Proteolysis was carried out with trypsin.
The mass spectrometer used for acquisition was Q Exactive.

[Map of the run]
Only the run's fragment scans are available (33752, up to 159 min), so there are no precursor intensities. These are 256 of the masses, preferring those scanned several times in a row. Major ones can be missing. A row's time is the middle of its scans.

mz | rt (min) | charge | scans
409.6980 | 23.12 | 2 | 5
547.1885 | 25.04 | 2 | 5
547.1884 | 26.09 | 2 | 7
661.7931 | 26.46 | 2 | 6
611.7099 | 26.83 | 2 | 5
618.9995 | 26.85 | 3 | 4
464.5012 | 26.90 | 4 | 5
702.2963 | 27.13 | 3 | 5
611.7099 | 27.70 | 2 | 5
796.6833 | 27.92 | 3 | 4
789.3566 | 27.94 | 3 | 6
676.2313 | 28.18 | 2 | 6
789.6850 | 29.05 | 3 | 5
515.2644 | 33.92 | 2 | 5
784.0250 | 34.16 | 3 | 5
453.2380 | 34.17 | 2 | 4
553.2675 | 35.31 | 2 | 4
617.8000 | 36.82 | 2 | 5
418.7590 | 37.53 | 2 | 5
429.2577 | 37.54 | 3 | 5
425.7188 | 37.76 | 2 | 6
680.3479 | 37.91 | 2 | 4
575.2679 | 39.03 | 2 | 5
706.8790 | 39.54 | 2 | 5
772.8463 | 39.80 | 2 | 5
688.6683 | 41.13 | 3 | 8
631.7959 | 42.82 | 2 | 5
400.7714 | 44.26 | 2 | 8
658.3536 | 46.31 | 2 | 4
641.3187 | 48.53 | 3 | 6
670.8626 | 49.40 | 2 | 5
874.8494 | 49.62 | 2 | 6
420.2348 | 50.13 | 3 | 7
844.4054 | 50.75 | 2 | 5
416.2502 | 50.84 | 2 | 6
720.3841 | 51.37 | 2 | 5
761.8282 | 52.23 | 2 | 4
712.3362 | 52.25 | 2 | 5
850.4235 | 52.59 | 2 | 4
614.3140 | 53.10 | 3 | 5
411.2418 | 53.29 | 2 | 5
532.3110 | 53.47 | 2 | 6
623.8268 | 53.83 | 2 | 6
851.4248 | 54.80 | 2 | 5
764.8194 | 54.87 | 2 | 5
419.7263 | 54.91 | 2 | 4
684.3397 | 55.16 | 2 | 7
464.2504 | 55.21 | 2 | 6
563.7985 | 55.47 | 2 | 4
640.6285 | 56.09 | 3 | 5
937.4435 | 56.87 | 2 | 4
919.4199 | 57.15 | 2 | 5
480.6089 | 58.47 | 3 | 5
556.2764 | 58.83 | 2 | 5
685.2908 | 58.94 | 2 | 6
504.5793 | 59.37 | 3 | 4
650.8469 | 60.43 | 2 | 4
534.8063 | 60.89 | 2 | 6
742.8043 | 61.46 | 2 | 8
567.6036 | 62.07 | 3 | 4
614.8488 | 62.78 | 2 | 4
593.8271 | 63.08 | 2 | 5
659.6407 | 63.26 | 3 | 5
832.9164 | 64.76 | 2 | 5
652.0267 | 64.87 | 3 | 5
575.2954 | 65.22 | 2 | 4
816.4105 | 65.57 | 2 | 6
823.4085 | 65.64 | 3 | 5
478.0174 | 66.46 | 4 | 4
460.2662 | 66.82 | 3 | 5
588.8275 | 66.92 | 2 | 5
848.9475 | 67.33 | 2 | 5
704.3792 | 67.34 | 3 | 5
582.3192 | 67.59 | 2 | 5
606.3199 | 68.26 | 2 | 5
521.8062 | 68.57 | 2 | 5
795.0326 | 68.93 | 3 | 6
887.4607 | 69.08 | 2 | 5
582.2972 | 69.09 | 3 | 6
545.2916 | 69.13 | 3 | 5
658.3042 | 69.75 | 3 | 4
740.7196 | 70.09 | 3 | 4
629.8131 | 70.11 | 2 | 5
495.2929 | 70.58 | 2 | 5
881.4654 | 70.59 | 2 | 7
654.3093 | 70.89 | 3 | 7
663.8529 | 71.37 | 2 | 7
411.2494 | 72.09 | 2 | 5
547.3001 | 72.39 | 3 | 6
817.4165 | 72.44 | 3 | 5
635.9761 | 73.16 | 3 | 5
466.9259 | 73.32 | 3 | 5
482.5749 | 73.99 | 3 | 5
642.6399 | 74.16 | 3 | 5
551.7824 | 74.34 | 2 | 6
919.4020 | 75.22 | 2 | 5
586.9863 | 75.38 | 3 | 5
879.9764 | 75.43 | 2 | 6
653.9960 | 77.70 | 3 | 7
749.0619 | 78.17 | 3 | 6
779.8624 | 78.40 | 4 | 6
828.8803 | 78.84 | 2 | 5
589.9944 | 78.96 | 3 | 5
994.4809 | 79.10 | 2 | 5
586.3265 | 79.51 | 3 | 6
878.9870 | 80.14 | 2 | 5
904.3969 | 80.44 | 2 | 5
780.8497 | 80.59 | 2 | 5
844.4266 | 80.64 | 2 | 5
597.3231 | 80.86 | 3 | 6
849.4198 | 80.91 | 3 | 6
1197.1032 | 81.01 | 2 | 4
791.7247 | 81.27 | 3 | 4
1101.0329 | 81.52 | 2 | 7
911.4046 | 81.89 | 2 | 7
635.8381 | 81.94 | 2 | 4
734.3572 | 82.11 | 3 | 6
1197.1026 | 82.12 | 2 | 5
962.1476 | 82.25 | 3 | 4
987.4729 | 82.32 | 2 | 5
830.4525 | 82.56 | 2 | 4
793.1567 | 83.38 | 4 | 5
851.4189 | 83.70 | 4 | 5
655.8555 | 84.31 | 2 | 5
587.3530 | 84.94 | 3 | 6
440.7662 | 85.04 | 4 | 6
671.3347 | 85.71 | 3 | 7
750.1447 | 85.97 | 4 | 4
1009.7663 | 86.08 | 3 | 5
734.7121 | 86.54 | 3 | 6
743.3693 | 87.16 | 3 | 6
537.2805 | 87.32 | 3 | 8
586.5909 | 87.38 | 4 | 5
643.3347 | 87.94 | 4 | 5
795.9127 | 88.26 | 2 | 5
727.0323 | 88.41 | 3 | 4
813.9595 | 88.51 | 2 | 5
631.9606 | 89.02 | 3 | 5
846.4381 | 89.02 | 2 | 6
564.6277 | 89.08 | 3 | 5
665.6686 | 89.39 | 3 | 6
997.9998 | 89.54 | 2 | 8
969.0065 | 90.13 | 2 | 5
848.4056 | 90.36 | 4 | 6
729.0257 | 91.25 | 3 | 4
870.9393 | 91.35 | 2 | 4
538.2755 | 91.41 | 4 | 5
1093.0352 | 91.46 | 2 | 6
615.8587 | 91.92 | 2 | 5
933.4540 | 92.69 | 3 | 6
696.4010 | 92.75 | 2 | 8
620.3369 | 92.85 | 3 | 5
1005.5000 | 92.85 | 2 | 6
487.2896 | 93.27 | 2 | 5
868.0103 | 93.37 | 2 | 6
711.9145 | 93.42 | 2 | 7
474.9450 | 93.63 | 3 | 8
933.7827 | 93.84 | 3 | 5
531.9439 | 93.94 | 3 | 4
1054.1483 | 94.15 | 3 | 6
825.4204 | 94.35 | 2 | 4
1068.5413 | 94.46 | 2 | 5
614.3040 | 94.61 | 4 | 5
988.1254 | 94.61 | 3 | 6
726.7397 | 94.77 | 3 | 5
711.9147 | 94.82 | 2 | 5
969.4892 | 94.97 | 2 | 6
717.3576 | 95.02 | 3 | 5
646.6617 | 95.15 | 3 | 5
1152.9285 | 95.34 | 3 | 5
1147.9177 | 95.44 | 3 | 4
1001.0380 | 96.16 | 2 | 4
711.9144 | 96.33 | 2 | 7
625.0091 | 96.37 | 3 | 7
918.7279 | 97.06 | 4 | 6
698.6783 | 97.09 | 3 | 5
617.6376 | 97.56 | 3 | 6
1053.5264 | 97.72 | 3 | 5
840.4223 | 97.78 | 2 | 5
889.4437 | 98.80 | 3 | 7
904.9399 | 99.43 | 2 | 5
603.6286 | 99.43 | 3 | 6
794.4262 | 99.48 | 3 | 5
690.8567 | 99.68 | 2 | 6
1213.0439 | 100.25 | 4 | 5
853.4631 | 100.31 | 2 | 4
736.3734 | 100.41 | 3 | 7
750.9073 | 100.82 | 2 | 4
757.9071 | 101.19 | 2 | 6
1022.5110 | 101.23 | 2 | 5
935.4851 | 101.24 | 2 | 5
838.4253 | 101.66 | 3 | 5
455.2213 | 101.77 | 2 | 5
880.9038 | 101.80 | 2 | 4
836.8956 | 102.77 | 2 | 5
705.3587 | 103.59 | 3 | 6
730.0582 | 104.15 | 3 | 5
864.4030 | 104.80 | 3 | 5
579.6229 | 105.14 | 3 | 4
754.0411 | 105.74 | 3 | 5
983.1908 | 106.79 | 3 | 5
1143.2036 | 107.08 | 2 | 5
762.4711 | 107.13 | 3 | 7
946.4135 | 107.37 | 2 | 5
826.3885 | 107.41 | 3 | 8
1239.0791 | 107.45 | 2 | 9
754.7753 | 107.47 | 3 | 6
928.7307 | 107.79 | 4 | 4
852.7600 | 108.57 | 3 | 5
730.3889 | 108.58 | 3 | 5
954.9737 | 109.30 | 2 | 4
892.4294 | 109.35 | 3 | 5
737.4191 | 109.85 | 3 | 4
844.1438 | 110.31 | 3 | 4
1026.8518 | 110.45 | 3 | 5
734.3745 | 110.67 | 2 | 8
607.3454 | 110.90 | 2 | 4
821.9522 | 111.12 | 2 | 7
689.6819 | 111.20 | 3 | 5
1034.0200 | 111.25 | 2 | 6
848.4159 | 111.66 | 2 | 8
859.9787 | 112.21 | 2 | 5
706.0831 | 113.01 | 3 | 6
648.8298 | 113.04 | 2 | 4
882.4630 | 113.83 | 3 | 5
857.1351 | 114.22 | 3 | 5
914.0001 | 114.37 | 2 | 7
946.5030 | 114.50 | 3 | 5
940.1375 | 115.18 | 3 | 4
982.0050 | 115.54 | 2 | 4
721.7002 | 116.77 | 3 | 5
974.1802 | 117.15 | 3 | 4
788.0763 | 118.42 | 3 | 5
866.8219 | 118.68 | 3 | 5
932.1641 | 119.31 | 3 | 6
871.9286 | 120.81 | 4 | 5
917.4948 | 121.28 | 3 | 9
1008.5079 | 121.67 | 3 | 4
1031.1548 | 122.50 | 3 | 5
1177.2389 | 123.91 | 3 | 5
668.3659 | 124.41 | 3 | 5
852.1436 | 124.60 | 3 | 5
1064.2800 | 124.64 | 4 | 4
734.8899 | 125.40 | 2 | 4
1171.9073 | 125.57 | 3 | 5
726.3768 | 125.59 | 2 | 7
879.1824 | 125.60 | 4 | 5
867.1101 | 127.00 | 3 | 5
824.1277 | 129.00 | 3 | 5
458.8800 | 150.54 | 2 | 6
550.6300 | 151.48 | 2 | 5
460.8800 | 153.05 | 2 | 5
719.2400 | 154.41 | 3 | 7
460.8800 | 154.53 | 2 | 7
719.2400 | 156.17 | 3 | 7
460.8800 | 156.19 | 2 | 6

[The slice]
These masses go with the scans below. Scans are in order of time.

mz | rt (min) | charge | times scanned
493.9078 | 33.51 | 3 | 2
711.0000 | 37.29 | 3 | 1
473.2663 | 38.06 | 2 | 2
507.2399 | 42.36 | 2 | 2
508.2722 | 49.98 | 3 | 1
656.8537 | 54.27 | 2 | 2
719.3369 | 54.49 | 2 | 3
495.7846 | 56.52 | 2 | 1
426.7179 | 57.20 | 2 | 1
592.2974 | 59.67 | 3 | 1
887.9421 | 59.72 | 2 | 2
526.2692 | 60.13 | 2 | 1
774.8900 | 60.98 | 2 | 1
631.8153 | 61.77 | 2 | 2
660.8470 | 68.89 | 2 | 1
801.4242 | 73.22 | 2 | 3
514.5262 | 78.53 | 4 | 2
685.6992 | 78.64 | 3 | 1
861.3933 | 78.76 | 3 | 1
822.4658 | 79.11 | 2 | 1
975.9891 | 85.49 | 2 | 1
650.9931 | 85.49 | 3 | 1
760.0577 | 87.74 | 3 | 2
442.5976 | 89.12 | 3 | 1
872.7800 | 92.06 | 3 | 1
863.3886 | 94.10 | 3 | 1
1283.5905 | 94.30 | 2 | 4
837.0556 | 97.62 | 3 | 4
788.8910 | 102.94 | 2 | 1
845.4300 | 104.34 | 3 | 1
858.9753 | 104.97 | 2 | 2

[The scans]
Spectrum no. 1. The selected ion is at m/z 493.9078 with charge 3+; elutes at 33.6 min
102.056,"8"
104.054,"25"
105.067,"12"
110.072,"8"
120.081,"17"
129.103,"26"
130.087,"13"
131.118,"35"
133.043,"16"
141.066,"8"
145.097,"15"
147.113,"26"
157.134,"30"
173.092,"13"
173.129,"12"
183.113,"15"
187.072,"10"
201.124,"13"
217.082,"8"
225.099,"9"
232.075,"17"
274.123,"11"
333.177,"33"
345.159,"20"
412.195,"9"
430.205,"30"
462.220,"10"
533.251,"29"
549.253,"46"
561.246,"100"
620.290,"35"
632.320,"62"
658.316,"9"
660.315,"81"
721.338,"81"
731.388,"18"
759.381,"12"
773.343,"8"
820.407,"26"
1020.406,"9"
Ions assigned: y1 at 147.113 | y3 at 333.177 | y4 at 462.220 | y5 at 549.253 | y6 at 620.290 | y7 at 721.338 | y8 at 820.407 | b4 at 430.205 | b5 at 561.246 | b6 at 660.315 | b7 at 759.381 | y1-H2O at 129.103 | y1-NH3 at 130.087 | b4-H2O at 412.195 | a5 at 533.251 | a6 at 632.320 | a7 at 731.388 | internal TA-CO at 145.097 | internal TA at 173.092 | internal VT-CO at 173.129 | internal VT-H2O at 183.113 | internal EG at 187.072 | internal VT at 201.124 | internal SE at 217.082 | E immonium at 102.056 | M immonium at 104.054
Likeliest peptide: RDGTMVVTASEGEK
Conf.: 99%
Probably mixed in: LC(cam)ALSC(cam)DSAESHK, charge 3, m/z 493.22; its peaks: b2 at 274.123 | b3 at 345.159 | y6 at 658.316 | y7 at 773.343 | y9 at 1020.406

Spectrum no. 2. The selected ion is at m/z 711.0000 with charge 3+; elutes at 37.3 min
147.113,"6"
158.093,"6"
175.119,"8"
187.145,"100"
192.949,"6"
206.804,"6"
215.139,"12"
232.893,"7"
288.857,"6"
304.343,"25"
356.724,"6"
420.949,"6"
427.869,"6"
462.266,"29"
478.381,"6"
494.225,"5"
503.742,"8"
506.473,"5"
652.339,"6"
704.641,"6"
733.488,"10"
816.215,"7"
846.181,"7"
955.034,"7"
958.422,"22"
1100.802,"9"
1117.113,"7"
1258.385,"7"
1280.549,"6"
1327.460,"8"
Ions assigned: none
Likeliest peptide: none found

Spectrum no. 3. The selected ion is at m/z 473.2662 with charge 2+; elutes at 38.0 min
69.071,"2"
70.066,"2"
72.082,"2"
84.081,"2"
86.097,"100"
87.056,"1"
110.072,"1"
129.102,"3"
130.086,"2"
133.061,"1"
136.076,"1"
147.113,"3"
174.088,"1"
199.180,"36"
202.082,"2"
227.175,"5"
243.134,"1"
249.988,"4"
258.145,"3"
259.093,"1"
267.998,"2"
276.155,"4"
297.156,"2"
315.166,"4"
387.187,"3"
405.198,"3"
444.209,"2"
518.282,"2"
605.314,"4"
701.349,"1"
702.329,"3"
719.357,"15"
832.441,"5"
Ions assigned: y1 at 147.113 | y2 at 276.155 | y3 at 405.198 | y4 at 518.282 | y5 at 605.314 | y6 at 719.357 | y7 at 832.441 | b2 at 227.175 | y1-H2O at 129.102 | y1-NH3 at 130.086 | y2-H2O at 258.145 | y3-H2O at 387.187 | y6-H2O at 701.349 | y6-NH3 at 702.329 | a2 at 199.180 | internal NS-CO at 174.088 | internal NS at 202.082 | internal LE at 243.134 | internal EE at 259.093 | internal INS-H2O at 297.156 | internal INS at 315.166 | internal NSLE at 444.209 | K-NH3 immonium at 84.081 | L/I immonium at 86.097 | N immonium at 87.056
Likeliest peptide: IINSLEEK
Conf.: 99%

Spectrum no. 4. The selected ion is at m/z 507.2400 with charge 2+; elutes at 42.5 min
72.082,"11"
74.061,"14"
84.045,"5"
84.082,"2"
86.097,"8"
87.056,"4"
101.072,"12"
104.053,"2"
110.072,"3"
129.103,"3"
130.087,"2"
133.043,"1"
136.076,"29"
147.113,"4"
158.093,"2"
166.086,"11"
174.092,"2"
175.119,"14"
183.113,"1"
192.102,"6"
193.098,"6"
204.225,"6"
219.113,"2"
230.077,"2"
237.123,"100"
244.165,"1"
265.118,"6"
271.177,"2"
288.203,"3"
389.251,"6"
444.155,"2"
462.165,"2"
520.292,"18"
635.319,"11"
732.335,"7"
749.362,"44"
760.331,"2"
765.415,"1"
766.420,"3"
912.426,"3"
Ions assigned: y1 at 175.119 | y2 at 288.203 | y3 at 389.251 | y4 at 520.292 | y5 at 635.319 | y6 at 749.362 | y7 at 912.426 | b2 at 265.118 | y1-NH3 at 158.093 | y2-NH3 at 271.177 | y6-NH3 at 732.335 | a1 at 74.061 | a2 at 237.123 | internal ND at 230.077 | internal NDMT at 462.165 | L/I immonium at 86.097 | N immonium at 87.056 | M immonium at 104.053 | Y immonium at 136.076
Likeliest peptide: TYNDMTIR
Conf.: 99%

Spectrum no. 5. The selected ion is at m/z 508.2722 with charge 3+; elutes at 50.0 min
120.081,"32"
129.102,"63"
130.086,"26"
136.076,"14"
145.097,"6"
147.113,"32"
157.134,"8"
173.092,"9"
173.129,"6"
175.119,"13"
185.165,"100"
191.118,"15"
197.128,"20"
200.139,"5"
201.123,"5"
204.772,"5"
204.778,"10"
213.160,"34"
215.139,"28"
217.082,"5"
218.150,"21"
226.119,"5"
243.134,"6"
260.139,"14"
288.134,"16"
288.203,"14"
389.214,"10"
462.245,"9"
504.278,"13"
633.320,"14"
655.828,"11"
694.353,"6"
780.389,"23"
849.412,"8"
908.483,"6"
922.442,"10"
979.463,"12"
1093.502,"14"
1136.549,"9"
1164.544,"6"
Ions assigned: y1 at 147.113 | y2 at 218.150 | y4 at 389.214 | y8 at 849.412 | y12++ at 655.828 | b2 at 213.160 | y1-H2O at 129.102 | y1-NH3 at 130.086 | y2-H2O at 200.139 | y2-NH3 at 201.123 | a2 at 185.165 | internal AFSR at 462.245 | F immonium at 120.081 | Y immonium at 136.076
Likeliest peptide: VLAFSRPYAEGNAK
Conf.: 90%

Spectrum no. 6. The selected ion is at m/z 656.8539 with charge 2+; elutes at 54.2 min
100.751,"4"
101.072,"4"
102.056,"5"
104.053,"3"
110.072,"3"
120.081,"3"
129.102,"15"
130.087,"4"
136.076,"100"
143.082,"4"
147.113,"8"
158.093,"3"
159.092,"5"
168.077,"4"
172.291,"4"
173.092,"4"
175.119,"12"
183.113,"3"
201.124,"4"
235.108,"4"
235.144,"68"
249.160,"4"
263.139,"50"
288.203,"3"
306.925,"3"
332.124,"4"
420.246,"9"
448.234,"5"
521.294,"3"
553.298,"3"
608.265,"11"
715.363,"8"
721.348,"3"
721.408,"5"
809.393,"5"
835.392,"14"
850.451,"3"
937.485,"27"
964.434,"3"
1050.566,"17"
Ions assigned: y1 at 147.113 | y4 at 420.246 | y5 at 521.294 | y7 at 721.408 | y8 at 850.451 | y9 at 937.485 | y10 at 1050.566 | b2 at 263.139 | y1-H2O at 129.102 | y1-NH3 at 130.087 | a2 at 235.144 | internal LS-H2O at 183.113 | internal LS at 201.124 | E immonium at 102.056 | Y immonium at 136.076
Likeliest peptide: VYLSETVTSVSK
Conf.: 99%

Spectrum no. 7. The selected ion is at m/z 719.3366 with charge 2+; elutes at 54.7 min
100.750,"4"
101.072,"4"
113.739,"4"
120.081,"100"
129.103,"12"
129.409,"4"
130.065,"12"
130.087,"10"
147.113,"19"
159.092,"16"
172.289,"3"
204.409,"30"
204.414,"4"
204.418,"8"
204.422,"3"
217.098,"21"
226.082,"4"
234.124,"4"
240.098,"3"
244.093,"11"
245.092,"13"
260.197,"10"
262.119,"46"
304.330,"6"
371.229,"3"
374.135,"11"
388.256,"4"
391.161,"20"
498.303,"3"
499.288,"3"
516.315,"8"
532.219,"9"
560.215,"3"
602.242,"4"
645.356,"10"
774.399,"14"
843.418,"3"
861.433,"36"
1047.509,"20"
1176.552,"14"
Ions assigned: y1 at 147.113 | y2 at 260.197 | y3 at 388.256 | y4 at 516.315 | y5 at 645.356 | y6 at 774.399 | y7 at 861.433 | y8 at 1047.509 | y9 at 1176.552 | b2 at 262.119 | b3 at 391.161 | y1-H2O at 129.103 | y1-NH3 at 130.087 | y3-NH3 at 371.229 | y4-H2O at 498.303 | y4-NH3 at 499.288 | y7-H2O at 843.418 | b2-NH3 at 245.092 | b3-NH3 at 374.135 | b4-NH3 at 560.215 | a2 at 234.124 | internal NE-H2O at 226.082 | internal NE at 244.093 | Q immonium at 101.072 | F immonium at 120.081 | W immonium at 159.092
Likeliest peptide: FNEWSEEQQIK
Conf.: 99%

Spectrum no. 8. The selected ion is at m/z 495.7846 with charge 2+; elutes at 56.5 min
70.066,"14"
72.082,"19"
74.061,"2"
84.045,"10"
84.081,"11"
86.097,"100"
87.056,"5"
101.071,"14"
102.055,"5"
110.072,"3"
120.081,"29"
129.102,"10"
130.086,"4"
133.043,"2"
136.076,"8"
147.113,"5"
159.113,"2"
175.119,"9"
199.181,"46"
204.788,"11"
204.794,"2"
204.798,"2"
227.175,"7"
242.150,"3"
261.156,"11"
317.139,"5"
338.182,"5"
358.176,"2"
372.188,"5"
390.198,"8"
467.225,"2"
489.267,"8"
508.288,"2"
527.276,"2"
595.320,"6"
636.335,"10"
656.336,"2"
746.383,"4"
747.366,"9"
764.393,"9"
Ions assigned: y1 at 147.113 | y3 at 261.156 | y4 at 390.198 | y5 at 489.267 | y6 at 636.335 | y7 at 764.393 | b2 at 227.175 | y1-H2O at 129.102 | y1-NH3 at 130.086 | y4-H2O at 372.188 | y7-H2O at 746.383 | y7-NH3 at 747.366 | a2 at 199.181 | internal IQ at 242.150 | V immonium at 72.082 | E-H2O immonium at 84.045 | K-NH3 immonium at 84.081 | L/I immonium at 86.097 | Q immonium at 101.071 | E immonium at 102.055 | F immonium at 120.081
Likeliest peptide: LIQFVEGGK
Conf.: 99%

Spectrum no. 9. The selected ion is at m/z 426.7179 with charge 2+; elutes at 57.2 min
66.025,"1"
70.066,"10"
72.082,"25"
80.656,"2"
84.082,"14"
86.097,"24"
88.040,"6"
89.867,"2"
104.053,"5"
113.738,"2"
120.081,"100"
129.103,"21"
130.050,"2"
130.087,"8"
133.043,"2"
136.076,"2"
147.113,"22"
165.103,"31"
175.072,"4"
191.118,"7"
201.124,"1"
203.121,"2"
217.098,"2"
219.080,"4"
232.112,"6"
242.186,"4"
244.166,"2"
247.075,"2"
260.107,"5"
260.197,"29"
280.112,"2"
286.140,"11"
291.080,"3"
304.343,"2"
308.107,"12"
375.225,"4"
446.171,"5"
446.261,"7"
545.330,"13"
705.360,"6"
Ions assigned: y1 at 147.113 | y2 at 260.197 | y3 at 375.225 | y4 at 446.261 | y5 at 545.330 | y6 at 705.360 | b2 at 308.107 | y1-H2O at 129.103 | y1-NH3 at 130.087 | y2-H2O at 242.186 | a2 at 280.112 | internal C(cam)V-CO at 232.112 | internal C(cam)V at 260.107 | internal VAD at 286.140 | internal C(cam)VAD at 446.171 | V immonium at 72.082 | K-NH3 immonium at 84.082 | L/I immonium at 86.097 | D immonium at 88.040 | F immonium at 120.081 | C(cam) immonium at 133.043
Likeliest peptide: FC(cam)VADLK
Conf.: 99%

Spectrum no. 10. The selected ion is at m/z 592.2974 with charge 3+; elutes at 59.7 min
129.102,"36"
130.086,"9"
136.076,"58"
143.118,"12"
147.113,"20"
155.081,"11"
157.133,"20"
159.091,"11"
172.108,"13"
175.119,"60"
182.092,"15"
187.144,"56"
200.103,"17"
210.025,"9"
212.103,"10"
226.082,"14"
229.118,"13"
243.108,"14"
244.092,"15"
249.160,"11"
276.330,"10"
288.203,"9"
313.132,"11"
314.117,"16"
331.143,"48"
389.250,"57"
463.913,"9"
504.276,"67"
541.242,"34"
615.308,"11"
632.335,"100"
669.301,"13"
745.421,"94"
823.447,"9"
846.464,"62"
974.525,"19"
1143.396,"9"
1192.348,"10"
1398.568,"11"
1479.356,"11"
Ions assigned: y1 at 175.119 | y2 at 288.203 | y3 at 389.250 | y4 at 504.276 | y5 at 632.335 | y6 at 745.421 | y7 at 846.464 | y8 at 974.525 | b2 at 200.103 | b3 at 331.143 | y5-NH3 at 615.308 | b2-H2O at 182.092 | b3-H2O at 313.132 | b3-NH3 at 314.117 | b5-H2O at 541.242 | b6-H2O at 669.301 | a2 at 172.108 | internal ID at 229.118 | internal QN at 243.108 | internal DQ at 244.092
Likeliest peptide: QAMIDQNQTLQDTIR
Conf.: 99%

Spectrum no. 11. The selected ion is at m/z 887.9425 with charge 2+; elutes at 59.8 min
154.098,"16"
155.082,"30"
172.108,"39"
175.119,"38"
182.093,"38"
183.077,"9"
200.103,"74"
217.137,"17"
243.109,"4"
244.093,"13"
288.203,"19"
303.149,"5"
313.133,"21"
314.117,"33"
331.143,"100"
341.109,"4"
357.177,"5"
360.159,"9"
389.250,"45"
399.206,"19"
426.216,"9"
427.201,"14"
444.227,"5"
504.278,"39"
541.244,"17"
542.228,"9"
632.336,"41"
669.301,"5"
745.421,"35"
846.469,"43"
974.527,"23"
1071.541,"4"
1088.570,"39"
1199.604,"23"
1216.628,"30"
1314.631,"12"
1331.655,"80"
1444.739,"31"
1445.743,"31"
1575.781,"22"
The same neutral mass as scan 10, in a different charge state and at about the same time. Recurring here: scan 10's y1, y2, y3, y4, y5, y6, y7 and y8.
Ions assigned: y1 at 175.119 | y2 at 288.203 | y3 at 389.250 | y4 at 504.278 | y5 at 632.336 | y6 at 745.421 | y7 at 846.469 | y8 at 974.527 | y9 at 1088.570 | y10 at 1216.628 | y11 at 1331.655 | y12 at 1444.739 | y13 at 1575.781 | b2 at 200.103 | b3 at 331.143 | b4 at 444.227 | y9-NH3 at 1071.541 | y10-NH3 at 1199.604 | y11-NH3 at 1314.631 | b2-H2O at 182.093 | b2-NH3 at 183.077 | b3-H2O at 313.133 | b3-NH3 at 314.117 | b4-H2O at 426.216 | b4-NH3 at 427.201 | b5-H2O at 541.244 | b5-NH3 at 542.228 | b6-H2O at 669.301 | a2 at 172.108 | a3 at 303.149 | internal QN at 243.109 | internal DQ at 244.093 | internal IDQ at 357.177 | internal MID at 360.159 | y12 iso1 at 1445.743
Likeliest peptide: QAMIDQNQTLQDTIR
Conf.: 99%

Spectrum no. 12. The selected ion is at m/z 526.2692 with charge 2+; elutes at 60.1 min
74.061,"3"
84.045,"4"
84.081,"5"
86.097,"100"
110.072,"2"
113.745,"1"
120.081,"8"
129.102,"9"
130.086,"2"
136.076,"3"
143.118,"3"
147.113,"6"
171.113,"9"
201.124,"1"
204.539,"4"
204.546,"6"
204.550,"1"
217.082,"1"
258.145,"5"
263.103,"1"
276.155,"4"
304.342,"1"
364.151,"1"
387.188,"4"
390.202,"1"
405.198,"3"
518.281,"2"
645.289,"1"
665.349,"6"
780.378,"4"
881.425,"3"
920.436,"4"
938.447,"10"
Ions assigned: y1 at 147.113 | y2 at 276.155 | y3 at 405.198 | y4 at 518.281 | y5 at 665.349 | y6 at 780.378 | y7 at 881.425 | y8 at 938.447 | b2 at 171.113 | b4 at 387.188 | y1-H2O at 129.102 | y1-NH3 at 130.086 | y2-H2O at 258.145 | y8-H2O at 920.436 | a2 at 143.118 | internal TD at 217.082 | internal DF at 263.103 | internal TDF at 364.151 | internal FLE at 390.202 | T immonium at 74.061 | E-H2O immonium at 84.045 | K-NH3 immonium at 84.081 | L/I immonium at 86.097 | F immonium at 120.081
Likeliest peptide: IGTDFLEEK
Conf.: 99%

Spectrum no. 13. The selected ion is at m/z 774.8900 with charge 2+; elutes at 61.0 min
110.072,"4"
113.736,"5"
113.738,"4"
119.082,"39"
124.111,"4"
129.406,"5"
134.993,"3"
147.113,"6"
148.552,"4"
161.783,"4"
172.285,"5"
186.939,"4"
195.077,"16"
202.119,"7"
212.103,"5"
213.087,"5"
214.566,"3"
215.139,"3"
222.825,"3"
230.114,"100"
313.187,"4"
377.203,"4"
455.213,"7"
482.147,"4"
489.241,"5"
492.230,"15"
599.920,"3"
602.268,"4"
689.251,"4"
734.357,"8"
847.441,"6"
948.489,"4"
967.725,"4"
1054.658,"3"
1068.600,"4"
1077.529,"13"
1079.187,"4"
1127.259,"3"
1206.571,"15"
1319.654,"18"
Ions assigned: y1 at 147.113 | y3 at 377.203 | y4 at 492.230 | y7 at 847.441 | y8 at 948.489 | y9 at 1077.529 | y10 at 1206.571 | y11 at 1319.654 | b2 at 230.114 | b2-H2O at 212.103 | b2-NH3 at 213.087 | b4-NH3 at 455.213 | a2 at 202.119
Likeliest peptide: TQIEETVE(me)IDTEK
Conf.: 40%

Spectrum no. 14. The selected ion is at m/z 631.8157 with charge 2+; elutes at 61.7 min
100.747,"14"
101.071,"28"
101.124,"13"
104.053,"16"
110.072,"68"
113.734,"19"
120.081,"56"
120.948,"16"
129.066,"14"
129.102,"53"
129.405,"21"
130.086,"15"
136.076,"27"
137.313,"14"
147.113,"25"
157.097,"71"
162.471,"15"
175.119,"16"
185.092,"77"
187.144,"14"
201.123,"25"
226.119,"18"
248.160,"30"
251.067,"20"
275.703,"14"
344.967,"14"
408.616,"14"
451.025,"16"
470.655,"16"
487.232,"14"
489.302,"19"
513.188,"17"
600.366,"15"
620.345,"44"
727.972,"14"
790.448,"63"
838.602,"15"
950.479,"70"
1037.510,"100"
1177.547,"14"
Ions assigned: y1 at 147.113 | y2 at 248.160 | y5 at 489.302 | y6 at 620.345 | y8 at 790.448 | y9 at 950.479 | y10 at 1037.510 | b2 at 129.066 | b3 at 226.119 | y1-H2O at 129.102 | y1-NH3 at 130.086 | a2 at 101.071 | M immonium at 104.053
Likeliest peptide: GAPSC(cam)GLMAGLTK
Conf.: 99%

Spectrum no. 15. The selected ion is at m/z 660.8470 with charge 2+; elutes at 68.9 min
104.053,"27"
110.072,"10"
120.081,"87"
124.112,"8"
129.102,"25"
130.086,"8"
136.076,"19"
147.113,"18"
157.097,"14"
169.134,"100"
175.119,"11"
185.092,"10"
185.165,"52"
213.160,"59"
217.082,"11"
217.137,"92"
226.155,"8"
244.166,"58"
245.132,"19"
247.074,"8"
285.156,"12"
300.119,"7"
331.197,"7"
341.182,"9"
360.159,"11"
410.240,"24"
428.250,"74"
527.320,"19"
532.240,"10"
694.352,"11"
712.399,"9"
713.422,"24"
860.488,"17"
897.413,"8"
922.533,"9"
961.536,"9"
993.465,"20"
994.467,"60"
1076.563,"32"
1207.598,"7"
Ions assigned: none
Likeliest peptide: unknown

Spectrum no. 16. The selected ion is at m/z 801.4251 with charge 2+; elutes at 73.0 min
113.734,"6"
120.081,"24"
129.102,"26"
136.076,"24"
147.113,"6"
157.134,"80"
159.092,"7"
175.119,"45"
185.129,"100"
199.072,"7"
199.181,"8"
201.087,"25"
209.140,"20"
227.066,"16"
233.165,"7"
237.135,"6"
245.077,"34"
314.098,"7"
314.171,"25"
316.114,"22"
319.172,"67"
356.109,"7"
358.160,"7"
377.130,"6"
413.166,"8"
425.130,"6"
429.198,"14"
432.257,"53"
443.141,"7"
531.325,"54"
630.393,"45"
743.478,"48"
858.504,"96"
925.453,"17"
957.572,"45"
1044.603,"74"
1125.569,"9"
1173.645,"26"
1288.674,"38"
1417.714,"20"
Ions assigned: y1 at 175.119 | y3 at 319.172 | y4 at 432.257 | y5 at 531.325 | y6 at 630.393 | y7 at 743.478 | y8 at 858.504 | y9 at 957.572 | y10 at 1044.603 | y11 at 1173.645 | y12 at 1288.674 | y13 at 1417.714 | b2 at 185.129 | b3 at 314.171 | b4 at 429.198 | a2 at 157.134 | internal AE at 201.087 | internal ED-H2O at 227.066 | internal ED at 245.077 | internal AED at 316.114
Likeliest peptide: LAEDESVDLVVIGSR
Conf.: 99%

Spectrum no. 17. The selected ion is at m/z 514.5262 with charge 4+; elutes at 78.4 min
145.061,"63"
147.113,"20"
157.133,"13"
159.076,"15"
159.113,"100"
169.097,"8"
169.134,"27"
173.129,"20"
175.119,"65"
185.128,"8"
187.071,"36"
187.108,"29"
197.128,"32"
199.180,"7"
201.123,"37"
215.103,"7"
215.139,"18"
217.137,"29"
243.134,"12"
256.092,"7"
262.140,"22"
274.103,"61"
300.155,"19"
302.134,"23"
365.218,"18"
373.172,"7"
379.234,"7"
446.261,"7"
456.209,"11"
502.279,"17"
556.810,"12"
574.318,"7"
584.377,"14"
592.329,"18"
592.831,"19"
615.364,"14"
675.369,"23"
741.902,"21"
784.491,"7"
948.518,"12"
Ions assigned: y1 at 175.119 | y4 at 502.279 | y5 at 615.364 | y9++ at 556.810 | y10++ at 592.329 | y13++ at 741.902 | b2 at 145.061 | b3 at 274.103 | y4-NH3++ at 243.134 | y8-NH3 at 948.518 | b3-H2O at 256.092 | b5-H2O at 456.209 | internal GQ(deam)L at 300.155 | internal SVD at 302.134 | internal SVDA at 373.172 | y10++ iso1 at 592.831
Likeliest peptide: SGQ(deam)LSVDAIAFGHRLPMVR
Conf.: 90%

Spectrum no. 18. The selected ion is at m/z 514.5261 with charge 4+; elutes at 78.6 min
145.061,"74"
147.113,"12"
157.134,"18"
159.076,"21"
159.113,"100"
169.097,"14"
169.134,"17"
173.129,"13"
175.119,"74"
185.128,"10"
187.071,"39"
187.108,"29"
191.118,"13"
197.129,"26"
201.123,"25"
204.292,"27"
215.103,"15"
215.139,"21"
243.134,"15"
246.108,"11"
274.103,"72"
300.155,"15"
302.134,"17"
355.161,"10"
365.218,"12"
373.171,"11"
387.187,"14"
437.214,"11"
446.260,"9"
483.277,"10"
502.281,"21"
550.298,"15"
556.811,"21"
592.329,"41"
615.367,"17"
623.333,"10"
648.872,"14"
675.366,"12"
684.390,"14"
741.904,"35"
The same precursor as scan 17 and at about the same time. Recurring here: that scan's b2, b3, y1, y4, y5, y9++, y10++ and y13++.
Ions assigned: y1 at 175.119 | y4 at 502.281 | y5 at 615.367 | y8++ at 483.277 | y9++ at 556.811 | y10++ at 592.329 | y11++ at 648.872 | y12++ at 684.390 | y13++ at 741.904 | b2 at 145.061 | b3 at 274.103 | b4 at 387.187 | y4-NH3++ at 243.134 | a3 at 246.108 | internal AI-CO at 157.134 | internal GQ(deam)-CO at 159.076 | internal SV-CO at 159.113 | internal SV-H2O at 169.097 | internal LS-CO at 173.129 | internal AI at 185.128 | internal GQ(deam) at 187.071 | internal SV at 187.108 | internal LS at 201.123 | internal VD at 215.103 | internal GQ(deam)L at 300.155 | internal SVD at 302.134 | internal SVDA at 373.171
Likeliest peptide: SGQ(deam)LSVDAIAFGHRLPMVR
Conf.: 98%

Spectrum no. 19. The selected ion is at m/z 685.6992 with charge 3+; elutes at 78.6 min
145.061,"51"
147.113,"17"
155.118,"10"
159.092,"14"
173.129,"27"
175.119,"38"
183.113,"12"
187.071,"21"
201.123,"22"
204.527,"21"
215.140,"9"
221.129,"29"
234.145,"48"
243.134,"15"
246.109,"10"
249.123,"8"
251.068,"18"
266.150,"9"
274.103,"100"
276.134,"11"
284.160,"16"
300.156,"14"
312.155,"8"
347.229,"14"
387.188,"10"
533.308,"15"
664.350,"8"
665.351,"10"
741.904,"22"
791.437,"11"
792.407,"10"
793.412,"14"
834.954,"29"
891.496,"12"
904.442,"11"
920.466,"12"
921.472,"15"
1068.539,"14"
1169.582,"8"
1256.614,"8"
Same neutral mass as scan 17, at another charge and at about the same time. Shared peaks include that scan's b2, b3, y1 and y13++.
Ions assigned: y1 at 175.119 | y13++ at 741.904 | y14++ at 791.437 | y15++ at 834.954 | y16++ at 891.496 | b2 at 145.061 | b3 at 274.103 | b4 at 387.188 | y4-NH3++ at 243.134 | a3 at 246.109 | internal AFG at 276.134 | internal GQ(deam)L at 300.156
Likeliest peptide: SGQ(deam)LSVDAIAFGHRLPMVR
Conf.: 90%

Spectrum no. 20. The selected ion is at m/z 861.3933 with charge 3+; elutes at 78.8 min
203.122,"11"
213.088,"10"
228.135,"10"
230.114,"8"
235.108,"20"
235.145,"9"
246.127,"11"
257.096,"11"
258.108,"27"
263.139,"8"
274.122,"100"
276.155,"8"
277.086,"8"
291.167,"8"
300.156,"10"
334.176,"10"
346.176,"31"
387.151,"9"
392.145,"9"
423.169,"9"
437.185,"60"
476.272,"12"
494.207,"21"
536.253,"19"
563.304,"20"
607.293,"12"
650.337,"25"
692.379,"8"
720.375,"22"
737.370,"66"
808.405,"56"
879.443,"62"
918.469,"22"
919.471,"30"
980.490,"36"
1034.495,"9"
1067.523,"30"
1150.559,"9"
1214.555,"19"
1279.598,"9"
Ions assigned: y2 at 276.155 | y4 at 476.272 | y5 at 563.304 | y6 at 650.337 | y7 at 737.370 | y8 at 808.405 | y9 at 879.443 | y10 at 980.490 | y11 at 1067.523 | y12 at 1214.555 | b2 at 274.122 | b3 at 437.185 | b4 at 536.253 | b5 at 607.293 | b6 at 720.375 | y12-CH4SO at 1150.559 | y13-CH4SO at 1279.598 | a2 at 246.127 | a6 at 692.379 | internal AAS at 230.114 | internal YV-CO at 235.145 | internal EQ at 258.108 | internal YV at 263.139 | internal EM(ox) at 277.086 | internal ALD at 300.156 | internal YVA at 334.176 | internal EQE at 387.151 | internal DFE at 392.145 | internal C(cam)YV at 423.169 | internal C(cam)YVA at 494.207
Likeliest peptide: LC(cam)YVALDFEQEM(ox)STAASSSSLEK
Conf.: 99%

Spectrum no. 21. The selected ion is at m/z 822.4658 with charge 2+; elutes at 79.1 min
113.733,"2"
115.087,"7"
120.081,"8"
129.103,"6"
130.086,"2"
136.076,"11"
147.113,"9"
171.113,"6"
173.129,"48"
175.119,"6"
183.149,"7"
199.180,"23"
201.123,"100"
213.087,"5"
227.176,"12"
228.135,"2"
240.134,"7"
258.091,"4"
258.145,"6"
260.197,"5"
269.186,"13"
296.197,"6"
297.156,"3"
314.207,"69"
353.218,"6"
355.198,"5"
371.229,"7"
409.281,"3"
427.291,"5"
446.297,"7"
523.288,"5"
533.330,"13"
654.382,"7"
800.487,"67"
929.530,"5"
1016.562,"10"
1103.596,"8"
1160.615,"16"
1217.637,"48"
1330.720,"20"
Ions assigned: y1 at 147.113 | y2 at 260.197 | y4 at 446.297 | y5 at 533.330 | y8 at 800.487 | y9 at 929.530 | y10 at 1016.562 | y11 at 1103.596 | y12 at 1160.615 | y13 at 1217.637 | y14 at 1330.720 | b2 at 201.123 | b3 at 314.207 | b4 at 427.291 | y1-H2O at 129.103 | y1-NH3 at 130.086 | b3-H2O at 296.197 | b4-H2O at 409.281 | a2 at 173.129 | internal LG at 171.113 | internal LI-CO at 199.180 | internal LI at 227.176 | internal LGG at 228.135 | internal GLS-H2O at 240.134 | internal GLS at 258.145 | internal PGLS at 355.198
Likeliest peptide: SLILGGSSEPGLSSVIK
Conf.: 99%

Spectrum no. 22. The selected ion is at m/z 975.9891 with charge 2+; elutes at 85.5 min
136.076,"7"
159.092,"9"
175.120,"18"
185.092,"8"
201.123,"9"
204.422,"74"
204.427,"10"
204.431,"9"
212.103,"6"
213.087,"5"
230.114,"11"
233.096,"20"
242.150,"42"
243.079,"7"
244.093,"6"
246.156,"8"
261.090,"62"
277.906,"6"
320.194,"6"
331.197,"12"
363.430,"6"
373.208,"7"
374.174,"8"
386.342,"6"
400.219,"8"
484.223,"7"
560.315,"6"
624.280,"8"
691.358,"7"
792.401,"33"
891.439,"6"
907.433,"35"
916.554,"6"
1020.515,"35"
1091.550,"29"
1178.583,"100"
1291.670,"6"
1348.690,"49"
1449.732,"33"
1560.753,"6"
Ions assigned: y1 at 175.120 | y2 at 246.156 | y5 at 560.315 | y6 at 691.358 | y7 at 792.401 | y8 at 907.433 | y9 at 1020.515 | y10 at 1091.550 | y11 at 1178.583 | y12 at 1291.670 | y13 at 1348.690 | y14 at 1449.732 | b2 at 261.090 | b3 at 374.174 | b2-H2O at 243.079 | b4-H2O at 484.223 | a2 at 233.096 | internal IS at 201.123 | internal QT-H2O at 212.103 | internal QT at 230.114 | internal IQ at 242.150 | internal IQTG at 400.219
Likeliest peptide: EMIQTGISAIDTMNSIAR
Conf.: 99%

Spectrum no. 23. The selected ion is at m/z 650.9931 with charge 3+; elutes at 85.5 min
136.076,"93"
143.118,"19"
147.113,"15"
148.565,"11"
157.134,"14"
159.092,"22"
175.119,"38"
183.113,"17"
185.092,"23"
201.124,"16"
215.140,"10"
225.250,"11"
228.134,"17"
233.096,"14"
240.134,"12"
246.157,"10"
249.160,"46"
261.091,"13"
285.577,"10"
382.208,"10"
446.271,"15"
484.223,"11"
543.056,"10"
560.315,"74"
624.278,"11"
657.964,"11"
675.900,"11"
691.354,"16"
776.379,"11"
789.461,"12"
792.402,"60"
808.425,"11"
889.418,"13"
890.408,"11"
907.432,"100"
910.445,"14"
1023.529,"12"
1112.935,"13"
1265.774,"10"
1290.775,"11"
The same neutral mass as scan 22, in a different charge state and at about the same time. The peaks in common include that scan's b2, y1, y2, y5, y6, y7 and y8.
Ions assigned: y1 at 175.119 | y2 at 246.157 | y4 at 446.271 | y5 at 560.315 | y6 at 691.354 | y7 at 792.402 | y8 at 907.432 | b2 at 261.091 | y8-H2O at 889.418 | y8-NH3 at 890.408 | b4-H2O at 484.223 | a2 at 233.096 | internal IS-H2O at 183.113 | internal IS at 201.124
Likeliest peptide: EMIQTGISAIDTMNSIAR
Conf.: 90%

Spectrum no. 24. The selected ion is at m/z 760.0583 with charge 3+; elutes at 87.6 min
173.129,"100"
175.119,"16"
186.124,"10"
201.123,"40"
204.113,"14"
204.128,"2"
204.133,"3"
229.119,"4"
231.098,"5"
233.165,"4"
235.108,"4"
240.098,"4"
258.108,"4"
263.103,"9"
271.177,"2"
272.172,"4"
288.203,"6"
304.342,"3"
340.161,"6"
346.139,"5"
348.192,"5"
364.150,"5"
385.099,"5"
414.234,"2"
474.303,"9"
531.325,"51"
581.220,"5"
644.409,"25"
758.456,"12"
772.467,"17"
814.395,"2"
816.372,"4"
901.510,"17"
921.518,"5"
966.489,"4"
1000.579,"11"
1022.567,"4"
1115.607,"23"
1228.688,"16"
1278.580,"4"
Ions assigned: y1 at 175.119 | y2 at 288.203 | y4 at 474.303 | y5 at 531.325 | y6 at 644.409 | y7 at 772.467 | y8 at 901.510 | y9 at 1000.579 | y10 at 1115.607 | y11 at 1228.688 | b2 at 201.123 | b3 at 348.192 | b12 at 1278.580 | y2-NH3 at 271.177 | a2 at 173.129 | internal GK at 186.124 | internal ID at 229.119 | internal TE at 231.098 | internal FD-CO at 235.108 | internal EQ-H2O at 240.098 | internal EQ at 258.108 | internal FD at 263.103 | internal FDT-H2O at 346.139 | internal FDT at 364.150 | internal DGKI at 414.234
Likeliest peptide: SLFDTEGDGKIDVEQIGSVLR
Conf.: 99%

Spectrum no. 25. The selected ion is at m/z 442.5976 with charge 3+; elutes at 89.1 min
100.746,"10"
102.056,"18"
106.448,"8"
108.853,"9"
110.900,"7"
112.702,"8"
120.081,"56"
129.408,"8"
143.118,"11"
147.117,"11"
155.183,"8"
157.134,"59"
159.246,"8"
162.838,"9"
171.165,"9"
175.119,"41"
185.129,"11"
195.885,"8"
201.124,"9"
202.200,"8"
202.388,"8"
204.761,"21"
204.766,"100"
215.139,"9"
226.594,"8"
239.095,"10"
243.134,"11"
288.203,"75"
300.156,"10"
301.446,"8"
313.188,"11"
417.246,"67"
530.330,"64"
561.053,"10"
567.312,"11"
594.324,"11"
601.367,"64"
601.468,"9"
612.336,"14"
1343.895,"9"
Ions assigned: y1 at 175.119 | y2 at 288.203 | y3 at 417.246 | y4 at 530.330 | y5 at 601.367 | b3 at 313.188 | b6 at 612.336 | b6-H2O at 594.324 | internal AI-CO at 157.134 | internal AI at 185.129 | internal LE-CO at 215.139 | internal LE at 243.134 | internal LEG at 300.156 | E immonium at 102.056
Likeliest peptide: QAILEGLAIELR
Conf.: 99%

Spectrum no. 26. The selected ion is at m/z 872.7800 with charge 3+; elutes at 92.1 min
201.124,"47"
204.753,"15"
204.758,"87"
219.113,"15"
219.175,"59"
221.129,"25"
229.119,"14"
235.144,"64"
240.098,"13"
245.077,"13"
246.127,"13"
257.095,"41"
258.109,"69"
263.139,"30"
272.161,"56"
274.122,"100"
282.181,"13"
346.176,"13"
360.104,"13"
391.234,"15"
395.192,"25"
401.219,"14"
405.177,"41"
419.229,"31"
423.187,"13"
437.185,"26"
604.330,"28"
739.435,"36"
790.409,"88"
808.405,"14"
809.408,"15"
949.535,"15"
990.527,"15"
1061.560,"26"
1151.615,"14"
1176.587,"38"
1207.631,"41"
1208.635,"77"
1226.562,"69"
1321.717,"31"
Ions assigned: y5 at 604.330 | y6 at 790.409 | y8 at 990.527 | y9 at 1061.560 | y10 at 1176.587 | b7 at 739.435 | b9-H2O at 949.535
Likeliest peptide: TDKPLALVEDDELDASIWNETIK selected as M+1
Conf.: 90%

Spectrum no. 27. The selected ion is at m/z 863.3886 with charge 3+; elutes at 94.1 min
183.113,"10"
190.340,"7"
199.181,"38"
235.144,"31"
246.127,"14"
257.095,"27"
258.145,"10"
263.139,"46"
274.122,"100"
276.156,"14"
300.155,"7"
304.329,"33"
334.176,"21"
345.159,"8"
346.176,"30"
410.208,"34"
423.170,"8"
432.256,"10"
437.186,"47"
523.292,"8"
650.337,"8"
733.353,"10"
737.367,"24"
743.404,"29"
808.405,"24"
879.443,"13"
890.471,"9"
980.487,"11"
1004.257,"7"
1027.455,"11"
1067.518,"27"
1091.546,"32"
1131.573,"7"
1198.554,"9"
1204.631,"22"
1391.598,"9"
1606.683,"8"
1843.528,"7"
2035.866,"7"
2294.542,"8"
Against scan 20, this peptide measures about 5.99 Da heavier. Shared peaks include that scan's b3, y2, y6, y7, y8, y9, y10 and y11.
Ions assigned: y2 at 276.156 | y6 at 650.337 | y7 at 737.367 | y8 at 808.405 | y9 at 879.443 | y10 at 980.487 | y11 at 1067.518 | y12 at 1198.554 | y15 at 1606.683 | b2 at 274.122 | b3 at 437.186 | y2-H2O at 258.145 | y19-NH3 at 2035.866 | a2 at 246.127 | internal YV-CO at 235.144 | internal YV at 263.139 | internal ALD at 300.155 | internal YVA at 334.176 | internal C(cam)YV at 423.170
Likeliest peptide: LC(cam)YVALDFEQEMSTAASSSSLEK plus a sodium ion in place of a proton (+21.982 Da), site not determined
Conf.: 90%

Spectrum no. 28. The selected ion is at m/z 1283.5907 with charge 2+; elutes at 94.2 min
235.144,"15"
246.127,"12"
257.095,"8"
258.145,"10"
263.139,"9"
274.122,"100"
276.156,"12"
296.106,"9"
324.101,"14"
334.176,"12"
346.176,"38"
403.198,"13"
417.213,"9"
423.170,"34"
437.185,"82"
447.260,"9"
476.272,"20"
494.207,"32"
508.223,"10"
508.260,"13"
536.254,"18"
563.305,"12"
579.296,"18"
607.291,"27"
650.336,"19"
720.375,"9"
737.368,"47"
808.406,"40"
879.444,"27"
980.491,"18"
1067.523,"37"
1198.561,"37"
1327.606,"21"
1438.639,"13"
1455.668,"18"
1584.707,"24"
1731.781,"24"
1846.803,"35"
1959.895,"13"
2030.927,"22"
Against scan 20, the neutral mass is about 15.99 Da lighter. Shared peaks include scan 20's y4, y5, y6, y7, y8, y9, y10 and y11. Shifted by that mass: scan 20's y12 to 1198.561.
Ions assigned: y2 at 276.156 | y4 at 476.272 | y5 at 563.305 | y6 at 650.336 | y7 at 737.368 | y8 at 808.406 | y9 at 879.444 | y10 at 980.491 | y11 at 1067.523 | y12 at 1198.561 | y13 at 1327.606 | y14 at 1455.668 | y15 at 1584.707 | y16 at 1731.781 | y17 at 1846.803 | y18 at 1959.895 | y19 at 2030.927 | b2 at 274.122 | b3 at 437.185 | b4 at 536.254 | b5 at 607.291 | b6 at 720.375 | y2-H2O at 258.145 | y14-NH3 at 1438.639 | a2 at 246.127 | a4 at 508.260 | a5 at 579.296 | internal YV-CO at 235.144 | internal YV at 263.139 | internal C(cam)Y-CO at 296.106 | internal C(cam)Y at 324.101 | internal YVA at 334.176 | internal C(cam)YV at 423.170 | internal YVAL at 447.260 | internal C(cam)YVA at 494.207
Likeliest peptide: LC(cam)YVALDFEQEMSTAASSSSLEK
Conf.: 99%

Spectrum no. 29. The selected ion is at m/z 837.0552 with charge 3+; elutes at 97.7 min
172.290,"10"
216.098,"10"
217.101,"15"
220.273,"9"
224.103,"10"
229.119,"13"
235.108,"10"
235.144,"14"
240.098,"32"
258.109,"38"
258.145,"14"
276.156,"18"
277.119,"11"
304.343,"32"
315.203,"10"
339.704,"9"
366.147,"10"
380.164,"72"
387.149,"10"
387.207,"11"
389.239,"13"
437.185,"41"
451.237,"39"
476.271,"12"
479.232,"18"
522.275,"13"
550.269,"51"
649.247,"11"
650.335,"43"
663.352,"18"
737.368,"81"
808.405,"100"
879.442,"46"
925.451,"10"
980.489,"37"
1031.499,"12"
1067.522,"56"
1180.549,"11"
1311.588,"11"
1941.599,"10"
Compared with scan 28, this peptide measures about 57.02 Da lighter. The peaks in common include scan 28's y2, y4, y6, y7, y8, y9, y10 and y11. Shifted by that mass: that scan's b2 to 217.101, b3 to 380.164, b4 to 479.232, b5 to 550.269, b6 to 663.352.
Ions assigned: y2 at 276.156 | y3 at 389.239 | y4 at 476.271 | y6 at 650.335 | y7 at 737.368 | y8 at 808.405 | y9 at 879.442 | y10 at 980.489 | y11 at 1067.522 | b2 at 217.101 | b3 at 380.164 | b4 at 479.232 | b5 at 550.269 | b6 at 663.352 | b8 at 925.451 | b11 at 1311.588 | y2-H2O at 258.145 | y12-H2O at 1180.549 | a4 at 451.237 | a5 at 522.275 | internal LD at 229.119 | internal EQ-H2O at 240.098 | internal EQ at 258.109 | internal FE at 277.119 | internal CYV at 366.147 | internal EQE at 387.149 | internal CYVA at 437.185
Likeliest peptide: LCYVALDFEQEMSTAASSSSLEK
Conf.: 99%

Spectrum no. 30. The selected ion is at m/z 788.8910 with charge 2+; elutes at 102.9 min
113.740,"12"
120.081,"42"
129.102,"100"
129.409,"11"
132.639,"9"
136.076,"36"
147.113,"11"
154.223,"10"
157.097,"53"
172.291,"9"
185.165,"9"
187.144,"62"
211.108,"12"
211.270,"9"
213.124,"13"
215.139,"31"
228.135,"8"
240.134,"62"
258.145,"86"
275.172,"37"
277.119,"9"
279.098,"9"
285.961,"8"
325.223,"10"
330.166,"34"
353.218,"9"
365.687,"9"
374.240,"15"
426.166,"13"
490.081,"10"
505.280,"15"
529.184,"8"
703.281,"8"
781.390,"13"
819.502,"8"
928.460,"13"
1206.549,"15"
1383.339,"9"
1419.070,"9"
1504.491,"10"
Ions assigned: y1 at 147.113 | y2 at 275.172 | y3 at 374.240 | y4 at 505.280 | y6 at 781.390 | y7 at 928.460 | y9 at 1206.549 | b2 at 157.097 | b3 at 258.145 | b3-H2O at 240.134 | b4-H2O at 353.218 | a2 at 129.102 | internal TL-CO at 187.144 | internal TL at 215.139 | internal VQ at 228.135 | internal FE at 277.119 | internal DY at 279.098 | internal TLD at 330.166 | internal DYF at 426.166 | F immonium at 120.081 | Y immonium at 136.076
Likeliest peptide: GVTLDYFFEMVQK
Conf.: 99%

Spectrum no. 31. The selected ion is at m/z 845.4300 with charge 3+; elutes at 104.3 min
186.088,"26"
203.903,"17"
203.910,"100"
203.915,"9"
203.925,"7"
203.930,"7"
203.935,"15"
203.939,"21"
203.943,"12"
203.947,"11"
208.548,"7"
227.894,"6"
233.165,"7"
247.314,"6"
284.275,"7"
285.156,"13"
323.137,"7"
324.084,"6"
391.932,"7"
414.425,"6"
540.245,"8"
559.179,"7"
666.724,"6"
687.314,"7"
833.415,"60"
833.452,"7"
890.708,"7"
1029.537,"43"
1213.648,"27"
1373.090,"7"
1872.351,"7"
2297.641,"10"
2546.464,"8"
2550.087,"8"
Ions assigned: y7 at 833.415 | y9 at 1029.537 | y11 at 1213.648 | b2 at 186.088 | b3 at 285.156 | internal PEQGQ at 540.245 | internal PEQGQF at 687.314
Likeliest peptide: ANVM(ox)LLAAEFEDALPVPEQGQFK selected as M+1
Conf.: 60%

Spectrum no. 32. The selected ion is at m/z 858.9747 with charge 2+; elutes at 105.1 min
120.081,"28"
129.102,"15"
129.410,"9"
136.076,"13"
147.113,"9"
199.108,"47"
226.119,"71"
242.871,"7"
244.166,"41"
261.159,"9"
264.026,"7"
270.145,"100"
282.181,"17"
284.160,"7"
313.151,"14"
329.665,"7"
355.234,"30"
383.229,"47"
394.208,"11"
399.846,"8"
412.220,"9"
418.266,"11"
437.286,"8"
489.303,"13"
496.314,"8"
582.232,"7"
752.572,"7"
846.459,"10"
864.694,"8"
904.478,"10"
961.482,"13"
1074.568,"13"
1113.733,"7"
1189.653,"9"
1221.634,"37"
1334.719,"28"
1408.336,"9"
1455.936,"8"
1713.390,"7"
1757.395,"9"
Ions assigned: y1 at 147.113 | y4 at 418.266 | y5 at 489.303 | y8 at 846.459 | y9 at 961.482 | y10 at 1074.568 | y11 at 1221.634 | y12 at 1334.719 | b2 at 199.108 | b3 at 270.145 | b4 at 383.229 | b5 at 496.314 | y1-H2O at 129.102 | a4 at 355.234 | internal IF at 261.159 | internal PAI at 282.181 | F immonium at 120.081
Likeliest peptide: TPAIIFIDELDAIGTK
Conf.: 99%

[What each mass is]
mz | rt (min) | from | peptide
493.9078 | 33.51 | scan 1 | RDGTMVVTASEGEK
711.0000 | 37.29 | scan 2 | unlabelled
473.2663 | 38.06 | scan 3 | IINSLEEK
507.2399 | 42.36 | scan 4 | TYNDMTIR
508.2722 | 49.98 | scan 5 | VLAFSRPYAEGNAK
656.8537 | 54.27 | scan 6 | VYLSETVTSVSK
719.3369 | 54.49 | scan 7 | FNEWSEEQQIK
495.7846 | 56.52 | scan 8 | LIQFVEGGK
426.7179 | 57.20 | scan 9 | FC(cam)VADLK
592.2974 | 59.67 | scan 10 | QAMIDQNQTLQDTIR
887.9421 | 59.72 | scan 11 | QAMIDQNQTLQDTIR
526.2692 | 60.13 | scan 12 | IGTDFLEEK
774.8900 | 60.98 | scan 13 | TQIEETVE(me)IDTEK (only a guess)
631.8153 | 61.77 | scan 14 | GAPSC(cam)GLMAGLTK
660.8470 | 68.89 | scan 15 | unlabelled
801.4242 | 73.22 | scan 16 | LAEDESVDLVVIGSR
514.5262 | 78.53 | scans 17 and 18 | SGQ(deam)LSVDAIAFGHRLPMVR
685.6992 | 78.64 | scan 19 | SGQ(deam)LSVDAIAFGHRLPMVR
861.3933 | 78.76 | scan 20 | LC(cam)YVALDFEQEM(ox)STAASSSSLEK
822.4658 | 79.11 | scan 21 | SLILGGSSEPGLSSVIK
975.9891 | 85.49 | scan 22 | EMIQTGISAIDTMNSIAR
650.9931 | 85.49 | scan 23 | EMIQTGISAIDTMNSIAR
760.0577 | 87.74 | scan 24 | SLFDTEGDGKIDVEQIGSVLR
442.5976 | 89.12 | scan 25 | QAILEGLAIELR
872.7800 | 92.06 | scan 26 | TDKPLALVEDDELDASIWNETIK selected as M+1
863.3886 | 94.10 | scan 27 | LC(cam)YVALDFEQEMSTAASSSSLEK plus a sodium ion in place of a proton (+21.982 Da), site not determined
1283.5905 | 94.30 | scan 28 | LC(cam)YVALDFEQEMSTAASSSSLEK
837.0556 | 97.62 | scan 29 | LCYVALDFEQEMSTAASSSSLEK
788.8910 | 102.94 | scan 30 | GVTLDYFFEMVQK
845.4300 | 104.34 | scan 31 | ANVM(ox)LLAAEFEDALPVPEQGQFK selected as M+1 (uncertain)
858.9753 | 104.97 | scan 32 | TPAIIFIDELDAIGTK